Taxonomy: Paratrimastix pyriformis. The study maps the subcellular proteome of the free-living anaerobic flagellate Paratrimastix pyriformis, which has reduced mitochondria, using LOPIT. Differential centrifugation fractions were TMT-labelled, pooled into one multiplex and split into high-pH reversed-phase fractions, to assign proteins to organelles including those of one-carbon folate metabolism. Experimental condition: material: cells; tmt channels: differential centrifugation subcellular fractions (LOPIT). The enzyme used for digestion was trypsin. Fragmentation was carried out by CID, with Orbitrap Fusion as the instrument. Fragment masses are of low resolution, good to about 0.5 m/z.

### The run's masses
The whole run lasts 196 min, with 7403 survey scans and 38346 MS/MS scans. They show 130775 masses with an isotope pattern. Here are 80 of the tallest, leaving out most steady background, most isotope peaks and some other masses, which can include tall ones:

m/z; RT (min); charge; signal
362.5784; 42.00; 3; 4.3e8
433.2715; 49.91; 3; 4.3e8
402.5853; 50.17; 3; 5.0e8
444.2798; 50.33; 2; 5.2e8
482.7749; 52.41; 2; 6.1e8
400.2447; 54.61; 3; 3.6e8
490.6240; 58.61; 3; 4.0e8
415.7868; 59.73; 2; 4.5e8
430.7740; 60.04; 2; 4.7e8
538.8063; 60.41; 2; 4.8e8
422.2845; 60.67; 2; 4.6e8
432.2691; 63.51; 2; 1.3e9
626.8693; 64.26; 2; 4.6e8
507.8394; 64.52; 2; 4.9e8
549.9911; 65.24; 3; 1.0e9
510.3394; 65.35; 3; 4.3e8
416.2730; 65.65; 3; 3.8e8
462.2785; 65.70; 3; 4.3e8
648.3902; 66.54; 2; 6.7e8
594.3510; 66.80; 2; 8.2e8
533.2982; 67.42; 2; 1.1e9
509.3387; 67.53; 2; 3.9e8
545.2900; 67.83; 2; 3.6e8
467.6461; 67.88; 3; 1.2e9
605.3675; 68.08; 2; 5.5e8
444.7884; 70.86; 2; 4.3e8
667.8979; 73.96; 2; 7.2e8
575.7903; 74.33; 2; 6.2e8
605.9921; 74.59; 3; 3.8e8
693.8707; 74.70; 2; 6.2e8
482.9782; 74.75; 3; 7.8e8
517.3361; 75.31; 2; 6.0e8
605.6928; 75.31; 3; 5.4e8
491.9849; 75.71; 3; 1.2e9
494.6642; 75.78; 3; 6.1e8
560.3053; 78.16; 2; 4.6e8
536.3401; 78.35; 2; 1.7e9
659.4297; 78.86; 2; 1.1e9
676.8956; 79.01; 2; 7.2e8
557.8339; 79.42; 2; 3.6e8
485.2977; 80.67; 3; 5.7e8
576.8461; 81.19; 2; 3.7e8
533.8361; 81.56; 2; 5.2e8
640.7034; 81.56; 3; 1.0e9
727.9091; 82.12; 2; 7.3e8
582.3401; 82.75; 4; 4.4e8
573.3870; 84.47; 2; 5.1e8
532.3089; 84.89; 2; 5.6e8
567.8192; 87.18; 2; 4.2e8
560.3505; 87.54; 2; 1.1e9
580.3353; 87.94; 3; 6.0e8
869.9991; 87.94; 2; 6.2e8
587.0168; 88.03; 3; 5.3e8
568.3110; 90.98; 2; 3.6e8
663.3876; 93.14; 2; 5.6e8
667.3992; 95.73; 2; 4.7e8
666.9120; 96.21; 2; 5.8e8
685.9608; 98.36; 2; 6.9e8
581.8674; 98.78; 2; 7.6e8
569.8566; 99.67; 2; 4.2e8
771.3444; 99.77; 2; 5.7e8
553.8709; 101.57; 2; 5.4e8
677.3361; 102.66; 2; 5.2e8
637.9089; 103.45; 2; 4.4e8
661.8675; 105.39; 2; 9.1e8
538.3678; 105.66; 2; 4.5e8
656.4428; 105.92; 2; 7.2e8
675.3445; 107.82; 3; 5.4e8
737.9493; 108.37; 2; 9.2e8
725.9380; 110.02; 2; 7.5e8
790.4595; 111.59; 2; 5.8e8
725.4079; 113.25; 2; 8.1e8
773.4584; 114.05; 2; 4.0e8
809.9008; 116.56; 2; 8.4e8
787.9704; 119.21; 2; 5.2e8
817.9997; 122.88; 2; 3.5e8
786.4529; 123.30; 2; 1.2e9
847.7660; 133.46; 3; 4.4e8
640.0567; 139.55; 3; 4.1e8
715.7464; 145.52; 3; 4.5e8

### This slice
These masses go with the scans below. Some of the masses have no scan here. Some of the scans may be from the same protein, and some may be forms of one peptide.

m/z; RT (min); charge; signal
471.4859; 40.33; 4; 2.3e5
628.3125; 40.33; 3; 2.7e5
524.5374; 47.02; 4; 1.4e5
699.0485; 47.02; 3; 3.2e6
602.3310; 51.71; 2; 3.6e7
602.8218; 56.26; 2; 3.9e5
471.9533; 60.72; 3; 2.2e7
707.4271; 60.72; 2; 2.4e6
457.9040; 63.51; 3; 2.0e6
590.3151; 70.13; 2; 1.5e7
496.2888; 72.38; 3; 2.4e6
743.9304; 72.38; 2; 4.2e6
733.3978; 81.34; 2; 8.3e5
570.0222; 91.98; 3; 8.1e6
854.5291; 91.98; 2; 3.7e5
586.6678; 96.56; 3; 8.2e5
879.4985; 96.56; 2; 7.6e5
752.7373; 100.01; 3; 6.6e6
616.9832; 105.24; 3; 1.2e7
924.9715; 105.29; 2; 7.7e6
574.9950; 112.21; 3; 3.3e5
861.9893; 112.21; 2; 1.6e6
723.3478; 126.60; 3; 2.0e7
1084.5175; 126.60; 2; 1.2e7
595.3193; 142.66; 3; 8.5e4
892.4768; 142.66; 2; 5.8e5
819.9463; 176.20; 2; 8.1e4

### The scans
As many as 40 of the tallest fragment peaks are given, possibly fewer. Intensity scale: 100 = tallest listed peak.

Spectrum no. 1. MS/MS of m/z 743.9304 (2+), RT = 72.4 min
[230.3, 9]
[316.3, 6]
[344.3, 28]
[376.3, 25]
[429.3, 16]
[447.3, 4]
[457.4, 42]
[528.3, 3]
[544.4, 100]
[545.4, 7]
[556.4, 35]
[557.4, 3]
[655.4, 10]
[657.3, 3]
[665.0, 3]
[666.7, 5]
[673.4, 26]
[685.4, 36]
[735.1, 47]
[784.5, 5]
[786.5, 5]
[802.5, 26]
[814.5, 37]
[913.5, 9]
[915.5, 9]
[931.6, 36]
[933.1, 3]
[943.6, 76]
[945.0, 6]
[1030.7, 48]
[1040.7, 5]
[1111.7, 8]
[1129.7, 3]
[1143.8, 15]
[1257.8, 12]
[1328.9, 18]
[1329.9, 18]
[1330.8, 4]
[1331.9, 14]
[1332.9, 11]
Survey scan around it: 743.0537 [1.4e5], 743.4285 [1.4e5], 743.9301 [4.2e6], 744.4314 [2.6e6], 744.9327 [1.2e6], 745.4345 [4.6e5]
Proposed sequence: [TMT6plex]-NIVEEEPAK[TMT6plex] [0.99]
Peaks accounted for: 316.3 is a1; 344.3 is b1; 376.3 is y1; 429.3 is a2 or y2-H2O; 447.3 is y2; 457.4 is b2; 528.3 is a3; 544.4 is y3; 545.4 is y3 iso1; 556.4 is b3; 557.4 is b3 iso1; 655.4 is y4-H2O; 657.3 is a4; 673.4 is y4; 685.4 is b4; 735.1 is precursor-H2O^2+; 784.5 is y5-H2O; 786.5 is a5; 802.5 is y5; 814.5 is b5; 913.5 is y6-H2O; 915.5 is a6; 931.6 is y6; 943.6 is b6; 1030.7 is y7; 1040.7 is b7; 1111.7 is b8; 1143.8 is y8

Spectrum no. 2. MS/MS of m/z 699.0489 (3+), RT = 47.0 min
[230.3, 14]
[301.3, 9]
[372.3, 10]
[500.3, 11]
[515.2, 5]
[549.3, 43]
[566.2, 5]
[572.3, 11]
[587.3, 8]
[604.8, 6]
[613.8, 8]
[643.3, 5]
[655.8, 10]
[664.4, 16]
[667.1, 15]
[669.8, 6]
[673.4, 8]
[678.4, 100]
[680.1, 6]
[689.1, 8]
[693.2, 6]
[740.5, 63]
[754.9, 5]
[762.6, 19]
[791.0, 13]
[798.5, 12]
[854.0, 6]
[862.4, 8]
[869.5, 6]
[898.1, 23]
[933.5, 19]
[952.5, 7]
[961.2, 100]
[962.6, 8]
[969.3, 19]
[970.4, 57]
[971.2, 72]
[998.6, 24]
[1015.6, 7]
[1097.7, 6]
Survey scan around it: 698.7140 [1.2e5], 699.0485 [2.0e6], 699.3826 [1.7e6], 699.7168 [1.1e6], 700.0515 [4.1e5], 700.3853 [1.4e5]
Proposed sequence: [TMT6plex]-AAQSNPAEK[TMT6plex]PAGPQDR [0.99]
Peaks accounted for: 301.3 is b1; 372.3 is b2; 500.3 is b3; 515.2 is y4; 549.3 is y8^2+; 572.3 is y5; 587.3 is b4; 604.8 is y9-H2O^2+; 613.8 is y9^2+; 643.3 is y6; 673.4 is a5; 678.4 is b9^2+; 689.1 is y11-H2O^2+; 693.2 is precursor-H2O^3+; 740.5 is y7; 754.9 is y12^2+; 762.6 is b11^2+; 791.0 is b12^2+; 798.5 is b6 or y13^2+; 862.4 is y14^2+; 869.5 is b7; 898.1 is y15^2+; 961.2 is b15^2+; 998.6 is b8; 1097.7 is y8

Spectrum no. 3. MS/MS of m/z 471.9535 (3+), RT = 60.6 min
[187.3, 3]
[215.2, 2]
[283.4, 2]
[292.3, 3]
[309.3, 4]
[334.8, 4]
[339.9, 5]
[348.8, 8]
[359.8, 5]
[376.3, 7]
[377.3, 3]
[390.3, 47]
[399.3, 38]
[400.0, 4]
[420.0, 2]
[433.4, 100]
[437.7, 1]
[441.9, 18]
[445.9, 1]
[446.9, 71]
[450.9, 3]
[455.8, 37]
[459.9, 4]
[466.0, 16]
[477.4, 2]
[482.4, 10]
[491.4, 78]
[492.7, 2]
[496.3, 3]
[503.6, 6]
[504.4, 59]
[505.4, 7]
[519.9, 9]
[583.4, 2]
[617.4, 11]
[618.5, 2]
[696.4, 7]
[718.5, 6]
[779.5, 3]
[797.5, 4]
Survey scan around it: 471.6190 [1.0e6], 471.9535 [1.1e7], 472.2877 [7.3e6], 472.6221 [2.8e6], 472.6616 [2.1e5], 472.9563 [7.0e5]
Proposed sequence: [TMT6plex]-EHSLTIAGK[TMT6plex] [0.99]
Peaks accounted for: 292.3 is b3^2+; 309.3 is y4^2+; 339.9 is b4-H2O^2+; 348.8 is b4^2+; 359.8 is y5^2+; 376.3 is y1; 390.3 is b5-H2O^2+; 399.3 is b5^2+; 433.4 is y2; 446.9 is b6-H2O^2+; 450.9 is y7-H2O^2+; 455.8 is b6^2+; 459.9 is y7^2+; 466.0 is precursor-H2O^3+; 482.4 is b7-H2O^2+; 491.4 is b7^2+; 496.3 is b2; 504.4 is y3; 505.4 is y3 iso1; 519.9 is b8^2+; 583.4 is b3; 617.4 is y4; 618.5 is y4 iso1; 696.4 is b4; 718.5 is y5; 779.5 is b5-H2O; 797.5 is b5

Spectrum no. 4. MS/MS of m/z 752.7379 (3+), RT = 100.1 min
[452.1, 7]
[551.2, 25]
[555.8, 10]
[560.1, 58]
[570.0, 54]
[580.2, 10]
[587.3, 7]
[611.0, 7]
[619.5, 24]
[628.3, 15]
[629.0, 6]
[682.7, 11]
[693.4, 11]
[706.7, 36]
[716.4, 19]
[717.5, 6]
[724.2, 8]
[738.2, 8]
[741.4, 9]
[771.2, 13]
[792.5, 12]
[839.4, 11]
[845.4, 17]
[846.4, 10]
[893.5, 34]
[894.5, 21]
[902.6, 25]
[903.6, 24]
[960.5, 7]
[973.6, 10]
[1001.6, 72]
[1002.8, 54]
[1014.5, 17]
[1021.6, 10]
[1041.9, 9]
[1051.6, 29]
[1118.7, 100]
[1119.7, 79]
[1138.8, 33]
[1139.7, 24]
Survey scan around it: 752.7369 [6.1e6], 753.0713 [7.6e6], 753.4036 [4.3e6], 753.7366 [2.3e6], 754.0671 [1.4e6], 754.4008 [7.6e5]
Proposed sequence: [TMT6plex]-PFIEEGVHPQTVIQNYR [0.99]
Peaks accounted for: 560.1 is y9^2+; 570.0 is b8^2+; 580.2 is y4; 587.3 is b3; 619.5 is y10-H2O^2+; 628.3 is y10^2+; 682.7 is b10^2+; 693.4 is y5; 706.7 is y12^2+; 716.4 is b4; 717.5 is b4 iso1; 771.2 is y13^2+; 792.5 is y6; 839.4 is b13^2+; 845.4 is b5; 846.4 is b5 iso1; 893.5 is y7; 894.5 is y7 iso1; 902.6 is b6; 960.5 is b15^2+; 973.6 is a7; 1001.6 is b7; 1002.8 is b7 iso1; 1021.6 is y8; 1041.9 is b16^2+; 1118.7 is y9; 1119.7 is y9 iso1; 1138.8 is b8; 1139.7 is b8 iso1

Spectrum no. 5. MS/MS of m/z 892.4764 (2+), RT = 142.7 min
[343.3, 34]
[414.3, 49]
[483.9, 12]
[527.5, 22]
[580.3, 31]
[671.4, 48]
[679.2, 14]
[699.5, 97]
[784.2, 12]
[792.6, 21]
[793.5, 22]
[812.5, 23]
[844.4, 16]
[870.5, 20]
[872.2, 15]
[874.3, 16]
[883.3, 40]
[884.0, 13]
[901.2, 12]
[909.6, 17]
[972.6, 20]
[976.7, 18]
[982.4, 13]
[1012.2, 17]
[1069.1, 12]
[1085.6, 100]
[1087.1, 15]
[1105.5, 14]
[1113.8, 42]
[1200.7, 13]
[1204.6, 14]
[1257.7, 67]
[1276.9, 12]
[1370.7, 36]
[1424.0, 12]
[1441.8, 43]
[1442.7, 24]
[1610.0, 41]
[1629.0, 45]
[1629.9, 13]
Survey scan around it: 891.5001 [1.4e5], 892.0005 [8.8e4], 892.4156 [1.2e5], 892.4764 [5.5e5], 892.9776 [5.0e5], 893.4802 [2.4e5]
Proposed sequence: [TMT6plex]-LAIGDLATQ[Deamidated]YFADR [0.98]
Peaks accounted for: 343.3 is b1; 414.3 is b2; 527.5 is b3; 671.4 is y5; 699.5 is b5; 812.5 is b6; 883.3 is precursor-H2O^2+; 972.6 is y8; 1085.6 is y9; 1113.8 is b9; 1200.7 is y10; 1257.7 is y11; 1370.7 is y12; 1441.8 is y13; 1442.7 is y13 iso1; 1610.0 is b13

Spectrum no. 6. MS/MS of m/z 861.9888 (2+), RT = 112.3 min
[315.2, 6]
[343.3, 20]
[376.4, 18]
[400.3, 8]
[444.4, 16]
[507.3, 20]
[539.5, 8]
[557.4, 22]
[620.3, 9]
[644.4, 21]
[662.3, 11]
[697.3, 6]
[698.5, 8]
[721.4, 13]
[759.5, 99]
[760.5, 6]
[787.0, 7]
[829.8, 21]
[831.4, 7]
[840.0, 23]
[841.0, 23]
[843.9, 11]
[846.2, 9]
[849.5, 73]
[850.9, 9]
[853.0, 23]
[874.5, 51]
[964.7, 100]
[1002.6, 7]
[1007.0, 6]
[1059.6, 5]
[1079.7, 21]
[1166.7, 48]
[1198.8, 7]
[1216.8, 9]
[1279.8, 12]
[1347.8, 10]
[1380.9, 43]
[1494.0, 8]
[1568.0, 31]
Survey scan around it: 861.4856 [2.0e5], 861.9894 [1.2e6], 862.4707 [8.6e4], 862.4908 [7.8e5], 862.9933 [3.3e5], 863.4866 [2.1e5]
Proposed sequence: [TMT6plex]-ITISN[Deamidated]DGATIMK[TMT6plex] [0.99]
Peaks accounted for: 315.2 is a1; 343.3 is b1; 376.4 is y1; 444.4 is b2; 507.3 is y2; 539.5 is b3-H2O; 557.4 is b3; 620.3 is y3; 644.4 is b4; 721.4 is y4; 759.5 is b5; 760.5 is b5 iso1; 831.4 is y6-H2O; 849.5 is y6; 853.0 is precursor-H2O^2+; 874.5 is b6; 964.7 is y7; 1002.6 is b8; 1079.7 is y8; 1166.7 is y9; 1198.8 is b10-H2O; 1216.8 is b10; 1279.8 is y10; 1347.8 is b11; 1380.9 is y11

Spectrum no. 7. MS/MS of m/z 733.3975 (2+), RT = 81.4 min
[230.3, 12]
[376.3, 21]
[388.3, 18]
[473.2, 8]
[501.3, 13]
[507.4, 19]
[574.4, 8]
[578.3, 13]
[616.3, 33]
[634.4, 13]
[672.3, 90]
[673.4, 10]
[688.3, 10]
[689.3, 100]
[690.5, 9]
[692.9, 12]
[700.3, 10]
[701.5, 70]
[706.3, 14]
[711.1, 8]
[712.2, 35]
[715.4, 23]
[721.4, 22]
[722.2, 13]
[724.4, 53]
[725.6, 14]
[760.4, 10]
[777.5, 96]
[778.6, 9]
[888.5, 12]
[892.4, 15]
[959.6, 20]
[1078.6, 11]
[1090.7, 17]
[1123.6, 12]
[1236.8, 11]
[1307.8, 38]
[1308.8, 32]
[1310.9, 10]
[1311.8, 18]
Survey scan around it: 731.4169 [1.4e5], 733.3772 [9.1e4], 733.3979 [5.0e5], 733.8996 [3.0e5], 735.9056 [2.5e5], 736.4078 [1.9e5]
Proposed sequence: [TMT6plex]-GTWDAQAMK[TMT6plex] [0.99]
Peaks accounted for: 376.3 is y1; 388.3 is b2; 507.4 is y2; 574.4 is b3; 578.3 is y3; 689.3 is b4; 690.5 is b4 iso1; 706.3 is y4; 724.4 is precursor-H2O^2+; 760.4 is b5; 777.5 is y5; 778.6 is y5 iso1; 888.5 is b6; 892.4 is y6; 959.6 is b7; 1078.6 is y7; 1090.7 is b8

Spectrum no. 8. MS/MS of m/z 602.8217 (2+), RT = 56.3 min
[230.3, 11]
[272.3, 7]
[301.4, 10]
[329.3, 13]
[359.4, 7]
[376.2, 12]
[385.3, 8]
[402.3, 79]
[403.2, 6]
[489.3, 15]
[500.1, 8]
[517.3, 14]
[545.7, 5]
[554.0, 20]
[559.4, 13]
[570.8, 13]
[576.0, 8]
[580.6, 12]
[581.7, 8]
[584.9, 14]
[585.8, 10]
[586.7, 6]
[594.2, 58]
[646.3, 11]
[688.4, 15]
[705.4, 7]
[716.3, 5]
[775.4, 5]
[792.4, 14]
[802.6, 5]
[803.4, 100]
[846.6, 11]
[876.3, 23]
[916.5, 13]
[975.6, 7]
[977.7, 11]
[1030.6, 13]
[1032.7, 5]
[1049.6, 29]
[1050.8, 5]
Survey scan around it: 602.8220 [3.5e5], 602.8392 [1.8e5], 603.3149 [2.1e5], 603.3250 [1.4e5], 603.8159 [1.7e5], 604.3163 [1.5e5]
Proposed sequence: [TMT6plex]-VTQ[Deamidated]EDLNR [0.99]
Peaks accounted for: 272.3 is y2-NH3; 301.4 is a1; 329.3 is b1; 385.3 is y3-NH3; 402.3 is a2 or y3; 517.3 is y4; 559.4 is b3; 594.2 is precursor-H2O^2+; 646.3 is y5; 688.4 is b4; 803.4 is b5; 876.3 is y7; 916.5 is b6; 1030.6 is b7

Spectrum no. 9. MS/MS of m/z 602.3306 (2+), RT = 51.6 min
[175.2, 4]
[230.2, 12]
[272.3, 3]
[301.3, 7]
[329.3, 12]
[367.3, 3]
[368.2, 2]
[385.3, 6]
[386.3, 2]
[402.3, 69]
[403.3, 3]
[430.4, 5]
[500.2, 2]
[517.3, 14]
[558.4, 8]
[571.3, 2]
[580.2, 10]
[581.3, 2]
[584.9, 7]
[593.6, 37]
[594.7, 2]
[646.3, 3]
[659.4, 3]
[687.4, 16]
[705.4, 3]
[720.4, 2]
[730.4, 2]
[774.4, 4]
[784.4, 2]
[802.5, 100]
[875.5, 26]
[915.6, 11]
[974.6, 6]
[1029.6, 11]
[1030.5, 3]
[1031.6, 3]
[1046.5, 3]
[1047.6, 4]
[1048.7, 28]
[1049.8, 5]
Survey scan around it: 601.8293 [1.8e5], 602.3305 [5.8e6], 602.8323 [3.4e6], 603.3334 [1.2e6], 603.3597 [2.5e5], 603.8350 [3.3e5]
Against scan 8, this peptide measures about 0.98 Da lighter. The peaks in common include scan 8's b1, y4 and y5.
Proposed sequence: [TMT6plex]-VTQEDLNR [0.99]
Peaks accounted for: 175.2 is y1; 272.3 is y2-NH3; 301.3 is a1; 329.3 is b1; 385.3 is y3-NH3; 386.3 is y3-NH3 iso1; 402.3 is y3 or a2; 430.4 is b2; 517.3 is y4; 558.4 is b3; 593.6 is precursor-H2O^2+; 646.3 is y5; 687.4 is b4; 774.4 is y6; 784.4 is b5-H2O; 802.5 is b5; 875.5 is y7; 915.6 is b6; 1029.6 is b7; 1030.5 is b7 iso1

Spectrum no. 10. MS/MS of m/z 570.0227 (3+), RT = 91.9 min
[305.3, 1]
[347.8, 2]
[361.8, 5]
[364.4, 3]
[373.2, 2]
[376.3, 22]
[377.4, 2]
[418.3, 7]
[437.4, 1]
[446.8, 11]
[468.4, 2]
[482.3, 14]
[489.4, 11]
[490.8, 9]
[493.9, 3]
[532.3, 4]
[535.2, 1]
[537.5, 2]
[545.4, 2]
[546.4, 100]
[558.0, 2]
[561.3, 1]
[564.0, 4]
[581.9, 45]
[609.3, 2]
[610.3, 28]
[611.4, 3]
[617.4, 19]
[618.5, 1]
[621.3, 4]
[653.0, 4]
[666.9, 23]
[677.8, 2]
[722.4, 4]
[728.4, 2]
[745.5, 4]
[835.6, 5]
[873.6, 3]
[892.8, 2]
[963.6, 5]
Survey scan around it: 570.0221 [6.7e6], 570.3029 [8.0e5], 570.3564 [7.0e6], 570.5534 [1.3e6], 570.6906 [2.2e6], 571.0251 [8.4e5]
Proposed sequence: [TMT6plex]-IHEILGAQAGLK[TMT6plex] [0.99]
Peaks accounted for: 361.8 is b4^2+; 376.3 is y1; 377.4 is y1 iso1; 418.3 is b5^2+; 446.8 is b6^2+; 482.3 is b7^2+; 489.4 is y2; 493.9 is y8^2+; 546.4 is y3; 581.9 is b9^2+; 609.3 is b3; 610.3 is b10^2+; 617.4 is y4; 618.5 is y4 iso1; 666.9 is b11^2+; 722.4 is b4; 728.4 is y5-NH3; 745.5 is y5; 835.6 is b5; 873.6 is y7; 963.6 is b7

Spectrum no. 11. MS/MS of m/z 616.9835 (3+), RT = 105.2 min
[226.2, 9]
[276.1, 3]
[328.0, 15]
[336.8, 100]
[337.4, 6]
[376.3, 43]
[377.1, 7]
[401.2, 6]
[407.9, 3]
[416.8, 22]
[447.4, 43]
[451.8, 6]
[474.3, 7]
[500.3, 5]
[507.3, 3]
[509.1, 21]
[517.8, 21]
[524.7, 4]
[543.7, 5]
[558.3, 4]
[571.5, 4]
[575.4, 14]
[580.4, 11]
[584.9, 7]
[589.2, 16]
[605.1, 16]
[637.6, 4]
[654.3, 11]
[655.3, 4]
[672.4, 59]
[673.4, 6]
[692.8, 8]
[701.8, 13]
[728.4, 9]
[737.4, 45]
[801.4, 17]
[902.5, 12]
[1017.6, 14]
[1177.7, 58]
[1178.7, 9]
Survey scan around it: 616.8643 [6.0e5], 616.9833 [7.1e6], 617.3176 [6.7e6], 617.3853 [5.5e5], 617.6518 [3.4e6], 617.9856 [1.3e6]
Proposed sequence: [TMT6plex]-YNFFTDC[Carbamidomethyl]PQAK[TMT6plex] [0.99]
Peaks accounted for: 336.8 is y4^2+; 376.3 is y1; 377.1 is y1 iso1; 407.9 is y5-H2O^2+; 416.8 is y5^2+; 447.4 is y2; 451.8 is b5^2+; 474.3 is y6^2+; 500.3 is b6-H2O^2+; 507.3 is b2; 509.1 is b6^2+; 524.7 is y7^2+; 558.3 is y3-NH3; 575.4 is y3; 580.4 is b7-H2O^2+; 589.2 is b7^2+; 654.3 is b3; 655.3 is b3 iso1; 672.4 is y4; 673.4 is y4 iso1; 692.8 is b9-H2O^2+; 701.8 is b9^2+; 728.4 is b10-H2O^2+; 737.4 is b10^2+; 801.4 is b4; 902.5 is b5; 1017.6 is b6; 1177.7 is b7; 1178.7 is b7 iso1

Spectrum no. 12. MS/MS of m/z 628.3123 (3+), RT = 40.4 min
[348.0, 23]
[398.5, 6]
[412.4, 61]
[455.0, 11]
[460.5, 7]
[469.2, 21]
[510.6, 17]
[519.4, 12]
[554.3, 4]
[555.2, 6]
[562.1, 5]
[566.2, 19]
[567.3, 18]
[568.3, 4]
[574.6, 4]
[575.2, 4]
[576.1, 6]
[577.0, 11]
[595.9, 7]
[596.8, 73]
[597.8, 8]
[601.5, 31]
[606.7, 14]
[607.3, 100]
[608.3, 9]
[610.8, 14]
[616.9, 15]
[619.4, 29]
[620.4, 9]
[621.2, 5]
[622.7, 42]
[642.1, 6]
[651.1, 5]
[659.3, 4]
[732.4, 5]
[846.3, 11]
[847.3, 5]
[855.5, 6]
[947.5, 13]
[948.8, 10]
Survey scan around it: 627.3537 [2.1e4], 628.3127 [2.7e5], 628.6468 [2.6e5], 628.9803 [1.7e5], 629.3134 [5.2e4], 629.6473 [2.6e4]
Proposed sequence: [TMT6plex]-AQHQELTNIC[Carbamidomethyl]M[Oxidation]HR [0.99]
Peaks accounted for: 348.0 is b4^2+; 412.4 is b5^2+; 469.2 is b6^2+; 510.6 is b7-H2O^2+; 519.4 is b7^2+; 566.2 is b3; 619.4 is y4; 620.4 is y4 iso1; 622.7 is precursor-H2O^3+; 659.3 is y10^2+; 732.4 is y5; 846.3 is y6; 847.3 is y6 iso1; 947.5 is y7

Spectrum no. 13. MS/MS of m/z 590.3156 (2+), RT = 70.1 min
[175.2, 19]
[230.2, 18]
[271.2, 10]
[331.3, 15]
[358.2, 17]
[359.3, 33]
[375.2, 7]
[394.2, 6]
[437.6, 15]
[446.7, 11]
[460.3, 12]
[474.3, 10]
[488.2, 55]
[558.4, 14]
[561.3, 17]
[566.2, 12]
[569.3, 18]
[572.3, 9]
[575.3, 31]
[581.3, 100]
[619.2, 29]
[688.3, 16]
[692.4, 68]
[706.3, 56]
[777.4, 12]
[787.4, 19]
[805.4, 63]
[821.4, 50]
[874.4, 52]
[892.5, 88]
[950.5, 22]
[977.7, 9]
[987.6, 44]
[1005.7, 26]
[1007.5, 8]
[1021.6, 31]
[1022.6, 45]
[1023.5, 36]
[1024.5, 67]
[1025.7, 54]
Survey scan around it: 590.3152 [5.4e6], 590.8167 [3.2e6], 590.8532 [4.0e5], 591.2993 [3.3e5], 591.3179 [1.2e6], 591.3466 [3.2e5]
Proposed sequence: [TMT6plex]-EEMSVSIR [0.99]
Peaks accounted for: 175.2 is y1; 271.2 is y2-NH3; 331.3 is a1; 358.2 is y3-NH3; 359.3 is b1; 375.2 is y3; 460.3 is a2; 474.3 is y4; 488.2 is b2; 561.3 is y5; 581.3 is precursor-H2O^2+; 619.2 is b3; 688.3 is b4-H2O; 692.4 is y6; 706.3 is b4; 787.4 is b5-H2O; 805.4 is b5; 821.4 is y7; 874.4 is b6-H2O; 892.5 is b6

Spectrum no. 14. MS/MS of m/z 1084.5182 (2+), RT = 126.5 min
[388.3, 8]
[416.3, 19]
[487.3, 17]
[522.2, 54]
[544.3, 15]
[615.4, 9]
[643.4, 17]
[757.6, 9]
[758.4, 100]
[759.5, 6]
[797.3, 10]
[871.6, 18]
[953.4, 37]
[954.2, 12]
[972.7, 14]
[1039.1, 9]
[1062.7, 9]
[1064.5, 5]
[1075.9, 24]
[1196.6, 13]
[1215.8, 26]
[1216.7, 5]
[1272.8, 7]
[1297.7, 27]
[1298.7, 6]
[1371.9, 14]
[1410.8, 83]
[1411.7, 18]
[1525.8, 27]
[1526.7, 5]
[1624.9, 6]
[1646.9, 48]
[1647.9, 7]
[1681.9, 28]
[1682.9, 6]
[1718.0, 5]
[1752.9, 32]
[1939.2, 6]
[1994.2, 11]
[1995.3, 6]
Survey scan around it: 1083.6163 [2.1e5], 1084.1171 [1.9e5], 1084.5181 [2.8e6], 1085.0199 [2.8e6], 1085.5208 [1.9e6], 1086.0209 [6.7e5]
Proposed sequence: [TMT6plex]-WAGVDITNEGVC[Carbamidomethyl]DAFER [0.99]
Peaks accounted for: 388.3 is a1; 416.3 is b1; 487.3 is b2; 522.2 is y4; 544.3 is b3; 615.4 is a4; 643.4 is b4; 758.4 is b5; 759.5 is b5 iso1; 797.3 is y6; 871.6 is b6; 953.4 is y8; 972.7 is b7; 1064.5 is y9-H2O; 1075.9 is precursor-H2O^2+; 1196.6 is y10; 1215.8 is b9; 1216.7 is b9 iso1; 1272.8 is b10; 1297.7 is y11; 1298.7 is y11 iso1; 1371.9 is b11; 1410.8 is y12; 1411.7 is y12 iso1; 1525.8 is y13; 1526.7 is y13 iso1; 1624.9 is y14; 1646.9 is b13; 1647.9 is b13 iso1; 1681.9 is y15; 1682.9 is y15 iso1; 1718.0 is b14; 1752.9 is y16; 1994.2 is b16; 1995.3 is b16 iso1

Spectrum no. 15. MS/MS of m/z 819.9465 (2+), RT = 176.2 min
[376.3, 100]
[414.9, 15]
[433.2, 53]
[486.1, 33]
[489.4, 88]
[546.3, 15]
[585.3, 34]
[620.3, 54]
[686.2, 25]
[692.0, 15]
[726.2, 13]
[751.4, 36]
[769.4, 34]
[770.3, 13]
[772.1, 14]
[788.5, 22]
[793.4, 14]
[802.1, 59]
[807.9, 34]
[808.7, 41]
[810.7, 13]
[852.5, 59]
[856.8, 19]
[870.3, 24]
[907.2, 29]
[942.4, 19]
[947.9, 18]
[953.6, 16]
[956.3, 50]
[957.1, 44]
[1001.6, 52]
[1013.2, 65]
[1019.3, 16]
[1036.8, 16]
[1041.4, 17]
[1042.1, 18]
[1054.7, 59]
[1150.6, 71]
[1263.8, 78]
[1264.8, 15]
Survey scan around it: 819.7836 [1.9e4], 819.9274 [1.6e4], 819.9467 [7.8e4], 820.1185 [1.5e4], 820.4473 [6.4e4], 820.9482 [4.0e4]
Proposed sequence: [Acetyl]-MLQAVTTTMMLK[TMT6plex] [0.99]
Peaks accounted for: 376.3 is y1; 486.1 is b4; 489.4 is y2; 585.3 is b5; 620.3 is y3; 686.2 is b6; 751.4 is y4; 769.4 is b7-H2O; 770.3 is b7-H2O iso1; 810.7 is precursor-H2O^2+; 852.5 is y5; 870.3 is b8-H2O; 953.6 is y6; 1001.6 is b9-H2O; 1019.3 is b9; 1054.7 is y7; 1150.6 is b10; 1263.8 is b11; 1264.8 is b11 iso1

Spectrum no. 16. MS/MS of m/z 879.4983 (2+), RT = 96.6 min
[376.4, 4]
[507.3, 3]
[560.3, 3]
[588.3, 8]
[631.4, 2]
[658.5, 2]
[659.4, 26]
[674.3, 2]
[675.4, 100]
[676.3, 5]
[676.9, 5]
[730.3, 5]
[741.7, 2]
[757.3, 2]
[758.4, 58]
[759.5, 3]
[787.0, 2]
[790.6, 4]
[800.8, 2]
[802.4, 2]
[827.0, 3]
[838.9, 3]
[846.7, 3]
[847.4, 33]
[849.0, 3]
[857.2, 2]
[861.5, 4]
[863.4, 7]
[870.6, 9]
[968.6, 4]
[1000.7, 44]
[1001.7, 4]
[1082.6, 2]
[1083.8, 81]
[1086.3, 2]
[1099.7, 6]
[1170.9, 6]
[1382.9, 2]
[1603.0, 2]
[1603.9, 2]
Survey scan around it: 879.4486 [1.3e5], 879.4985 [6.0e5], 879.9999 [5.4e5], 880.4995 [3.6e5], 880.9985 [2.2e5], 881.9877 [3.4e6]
Proposed sequence: [TMT6plex]-TQEAVPLDPAMK[TMT6plex] [0.99]
Peaks accounted for: 376.4 is y1; 507.3 is y2; 588.3 is b3; 658.5 is y4-NH3; 659.4 is b4; 675.4 is y4; 676.3 is y4 iso1; 730.3 is a5; 758.4 is b5; 759.5 is b5 iso1; 790.6 is y5; 870.6 is precursor-H2O^2+; 968.6 is b7; 1000.7 is y7; 1001.7 is y7 iso1; 1083.8 is b8; 1099.7 is y8; 1170.9 is y9; 1382.9 is b11

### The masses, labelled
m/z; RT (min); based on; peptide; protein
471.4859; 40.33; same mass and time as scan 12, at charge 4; [TMT6plex]-AQHQELTNIC[Carbamidomethyl]M[Oxidation]HR; C2H2-type zinc finger transcription factor (A0ABQ8US40)
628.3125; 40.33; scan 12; [TMT6plex]-AQHQELTNIC[Carbamidomethyl]M[Oxidation]HR; C2H2-type zinc finger transcription factor (A0ABQ8US40)
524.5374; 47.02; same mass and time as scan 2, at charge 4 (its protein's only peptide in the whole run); [TMT6plex]-AAQSNPAEK[TMT6plex]PAGPQDR; Apoptosis antagonizing transcription factor (A0ABQ8U7U8) (rests on one peptide)
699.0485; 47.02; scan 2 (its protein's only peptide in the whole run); [TMT6plex]-AAQSNPAEK[TMT6plex]PAGPQDR; Apoptosis antagonizing transcription factor (A0ABQ8U7U8) (rests on one peptide)
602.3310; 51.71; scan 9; [TMT6plex]-VTQEDLNR; T-complex protein 1 subunit eta (A0ABQ8U6R9)
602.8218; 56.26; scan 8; [TMT6plex]-VTQ[Deamidated]EDLNR; T-complex protein 1 subunit eta (A0ABQ8U6R9)
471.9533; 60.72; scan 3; [TMT6plex]-EHSLTIAGK[TMT6plex]; T-complex protein 1 subunit eta (A0ABQ8U6R9)
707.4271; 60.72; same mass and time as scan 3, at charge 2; [TMT6plex]-EHSLTIAGK[TMT6plex]; T-complex protein 1 subunit eta (A0ABQ8U6R9)
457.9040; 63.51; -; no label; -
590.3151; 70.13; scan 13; [TMT6plex]-EEMSVSIR; Importin subunit alpha (A0ABQ8UV00)
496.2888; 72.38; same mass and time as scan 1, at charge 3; [TMT6plex]-NIVEEEPAK[TMT6plex]; C2H2-type zinc finger transcription factor (A0ABQ8US40)
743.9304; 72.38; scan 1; [TMT6plex]-NIVEEEPAK[TMT6plex]; C2H2-type zinc finger transcription factor (A0ABQ8US40)
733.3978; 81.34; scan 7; [TMT6plex]-GTWDAQAMK[TMT6plex]; Kcna5-prov protein (A0ABQ8UX77)
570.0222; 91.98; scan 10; [TMT6plex]-IHEILGAQAGLK[TMT6plex]; C2H2-type zinc finger transcription factor (A0ABQ8US40)
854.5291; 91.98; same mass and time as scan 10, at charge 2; [TMT6plex]-IHEILGAQAGLK[TMT6plex]; C2H2-type zinc finger transcription factor (A0ABQ8US40)
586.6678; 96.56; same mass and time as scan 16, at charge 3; [TMT6plex]-TQEAVPLDPAMK[TMT6plex]; Importin subunit alpha (A0ABQ8UV00)
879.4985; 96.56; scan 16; [TMT6plex]-TQEAVPLDPAMK[TMT6plex]; Importin subunit alpha (A0ABQ8UV00)
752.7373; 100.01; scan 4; [TMT6plex]-PFIEEGVHPQTVIQNYR; T-complex protein 1 subunit eta (A0ABQ8U6R9)
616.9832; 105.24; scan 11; [TMT6plex]-YNFFTDC[Carbamidomethyl]PQAK[TMT6plex]; T-complex protein 1 subunit eta (A0ABQ8U6R9)
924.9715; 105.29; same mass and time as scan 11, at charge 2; [TMT6plex]-YNFFTDC[Carbamidomethyl]PQAK[TMT6plex]; T-complex protein 1 subunit eta (A0ABQ8U6R9)
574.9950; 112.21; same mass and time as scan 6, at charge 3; [TMT6plex]-ITISN[Deamidated]DGATIMK[TMT6plex]; T-complex protein 1 subunit eta (A0ABQ8U6R9)
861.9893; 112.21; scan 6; [TMT6plex]-ITISN[Deamidated]DGATIMK[TMT6plex]; T-complex protein 1 subunit eta (A0ABQ8U6R9)
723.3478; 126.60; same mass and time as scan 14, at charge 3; [TMT6plex]-WAGVDITNEGVC[Carbamidomethyl]DAFER; T-complex protein 1 subunit eta (A0ABQ8U6R9)
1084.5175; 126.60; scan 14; [TMT6plex]-WAGVDITNEGVC[Carbamidomethyl]DAFER; T-complex protein 1 subunit eta (A0ABQ8U6R9)
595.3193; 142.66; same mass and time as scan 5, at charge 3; [TMT6plex]-LAIGDLATQ[Deamidated]YFADR; T-complex protein 1 subunit eta (A0ABQ8U6R9)
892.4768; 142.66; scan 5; [TMT6plex]-LAIGDLATQ[Deamidated]YFADR; T-complex protein 1 subunit eta (A0ABQ8U6R9)
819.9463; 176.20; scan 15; [Acetyl]-MLQAVTTTMMLK[TMT6plex]; Kcna5-prov protein (A0ABQ8UX77)

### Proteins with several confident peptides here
- Scans 1, 10 and 12: 3 peptides of C2H2-type zinc finger transcription factor (PAPYR_2400, A0ABQ8US40). These scans cover residues 186-197, 235-247 and 441-449 of its 653 residues.
- Scans 3, 4, 5, 6, 8, 9, 11 and 14: 7 peptides of T-complex protein 1 subunit eta (PAPYR_10108, A0ABQ8U6R9). These scans cover residues 34-45, 88-104, 271-284, 292-299, 336-346, 400-408 and 452-468 of its 537 residues.
- Scans 7 and 15: 2 peptides of Kcna5-prov protein (PAPYR_1353, A0ABQ8UX77). These scans cover residues 1-12 and 230-238 of its 488 residues.
- Scans 13 and 16: 2 peptides of Importin subunit alpha (PAPYR_148, A0ABQ8UV00). These scans cover residues 36-43 and 61-72 of its 590 residues.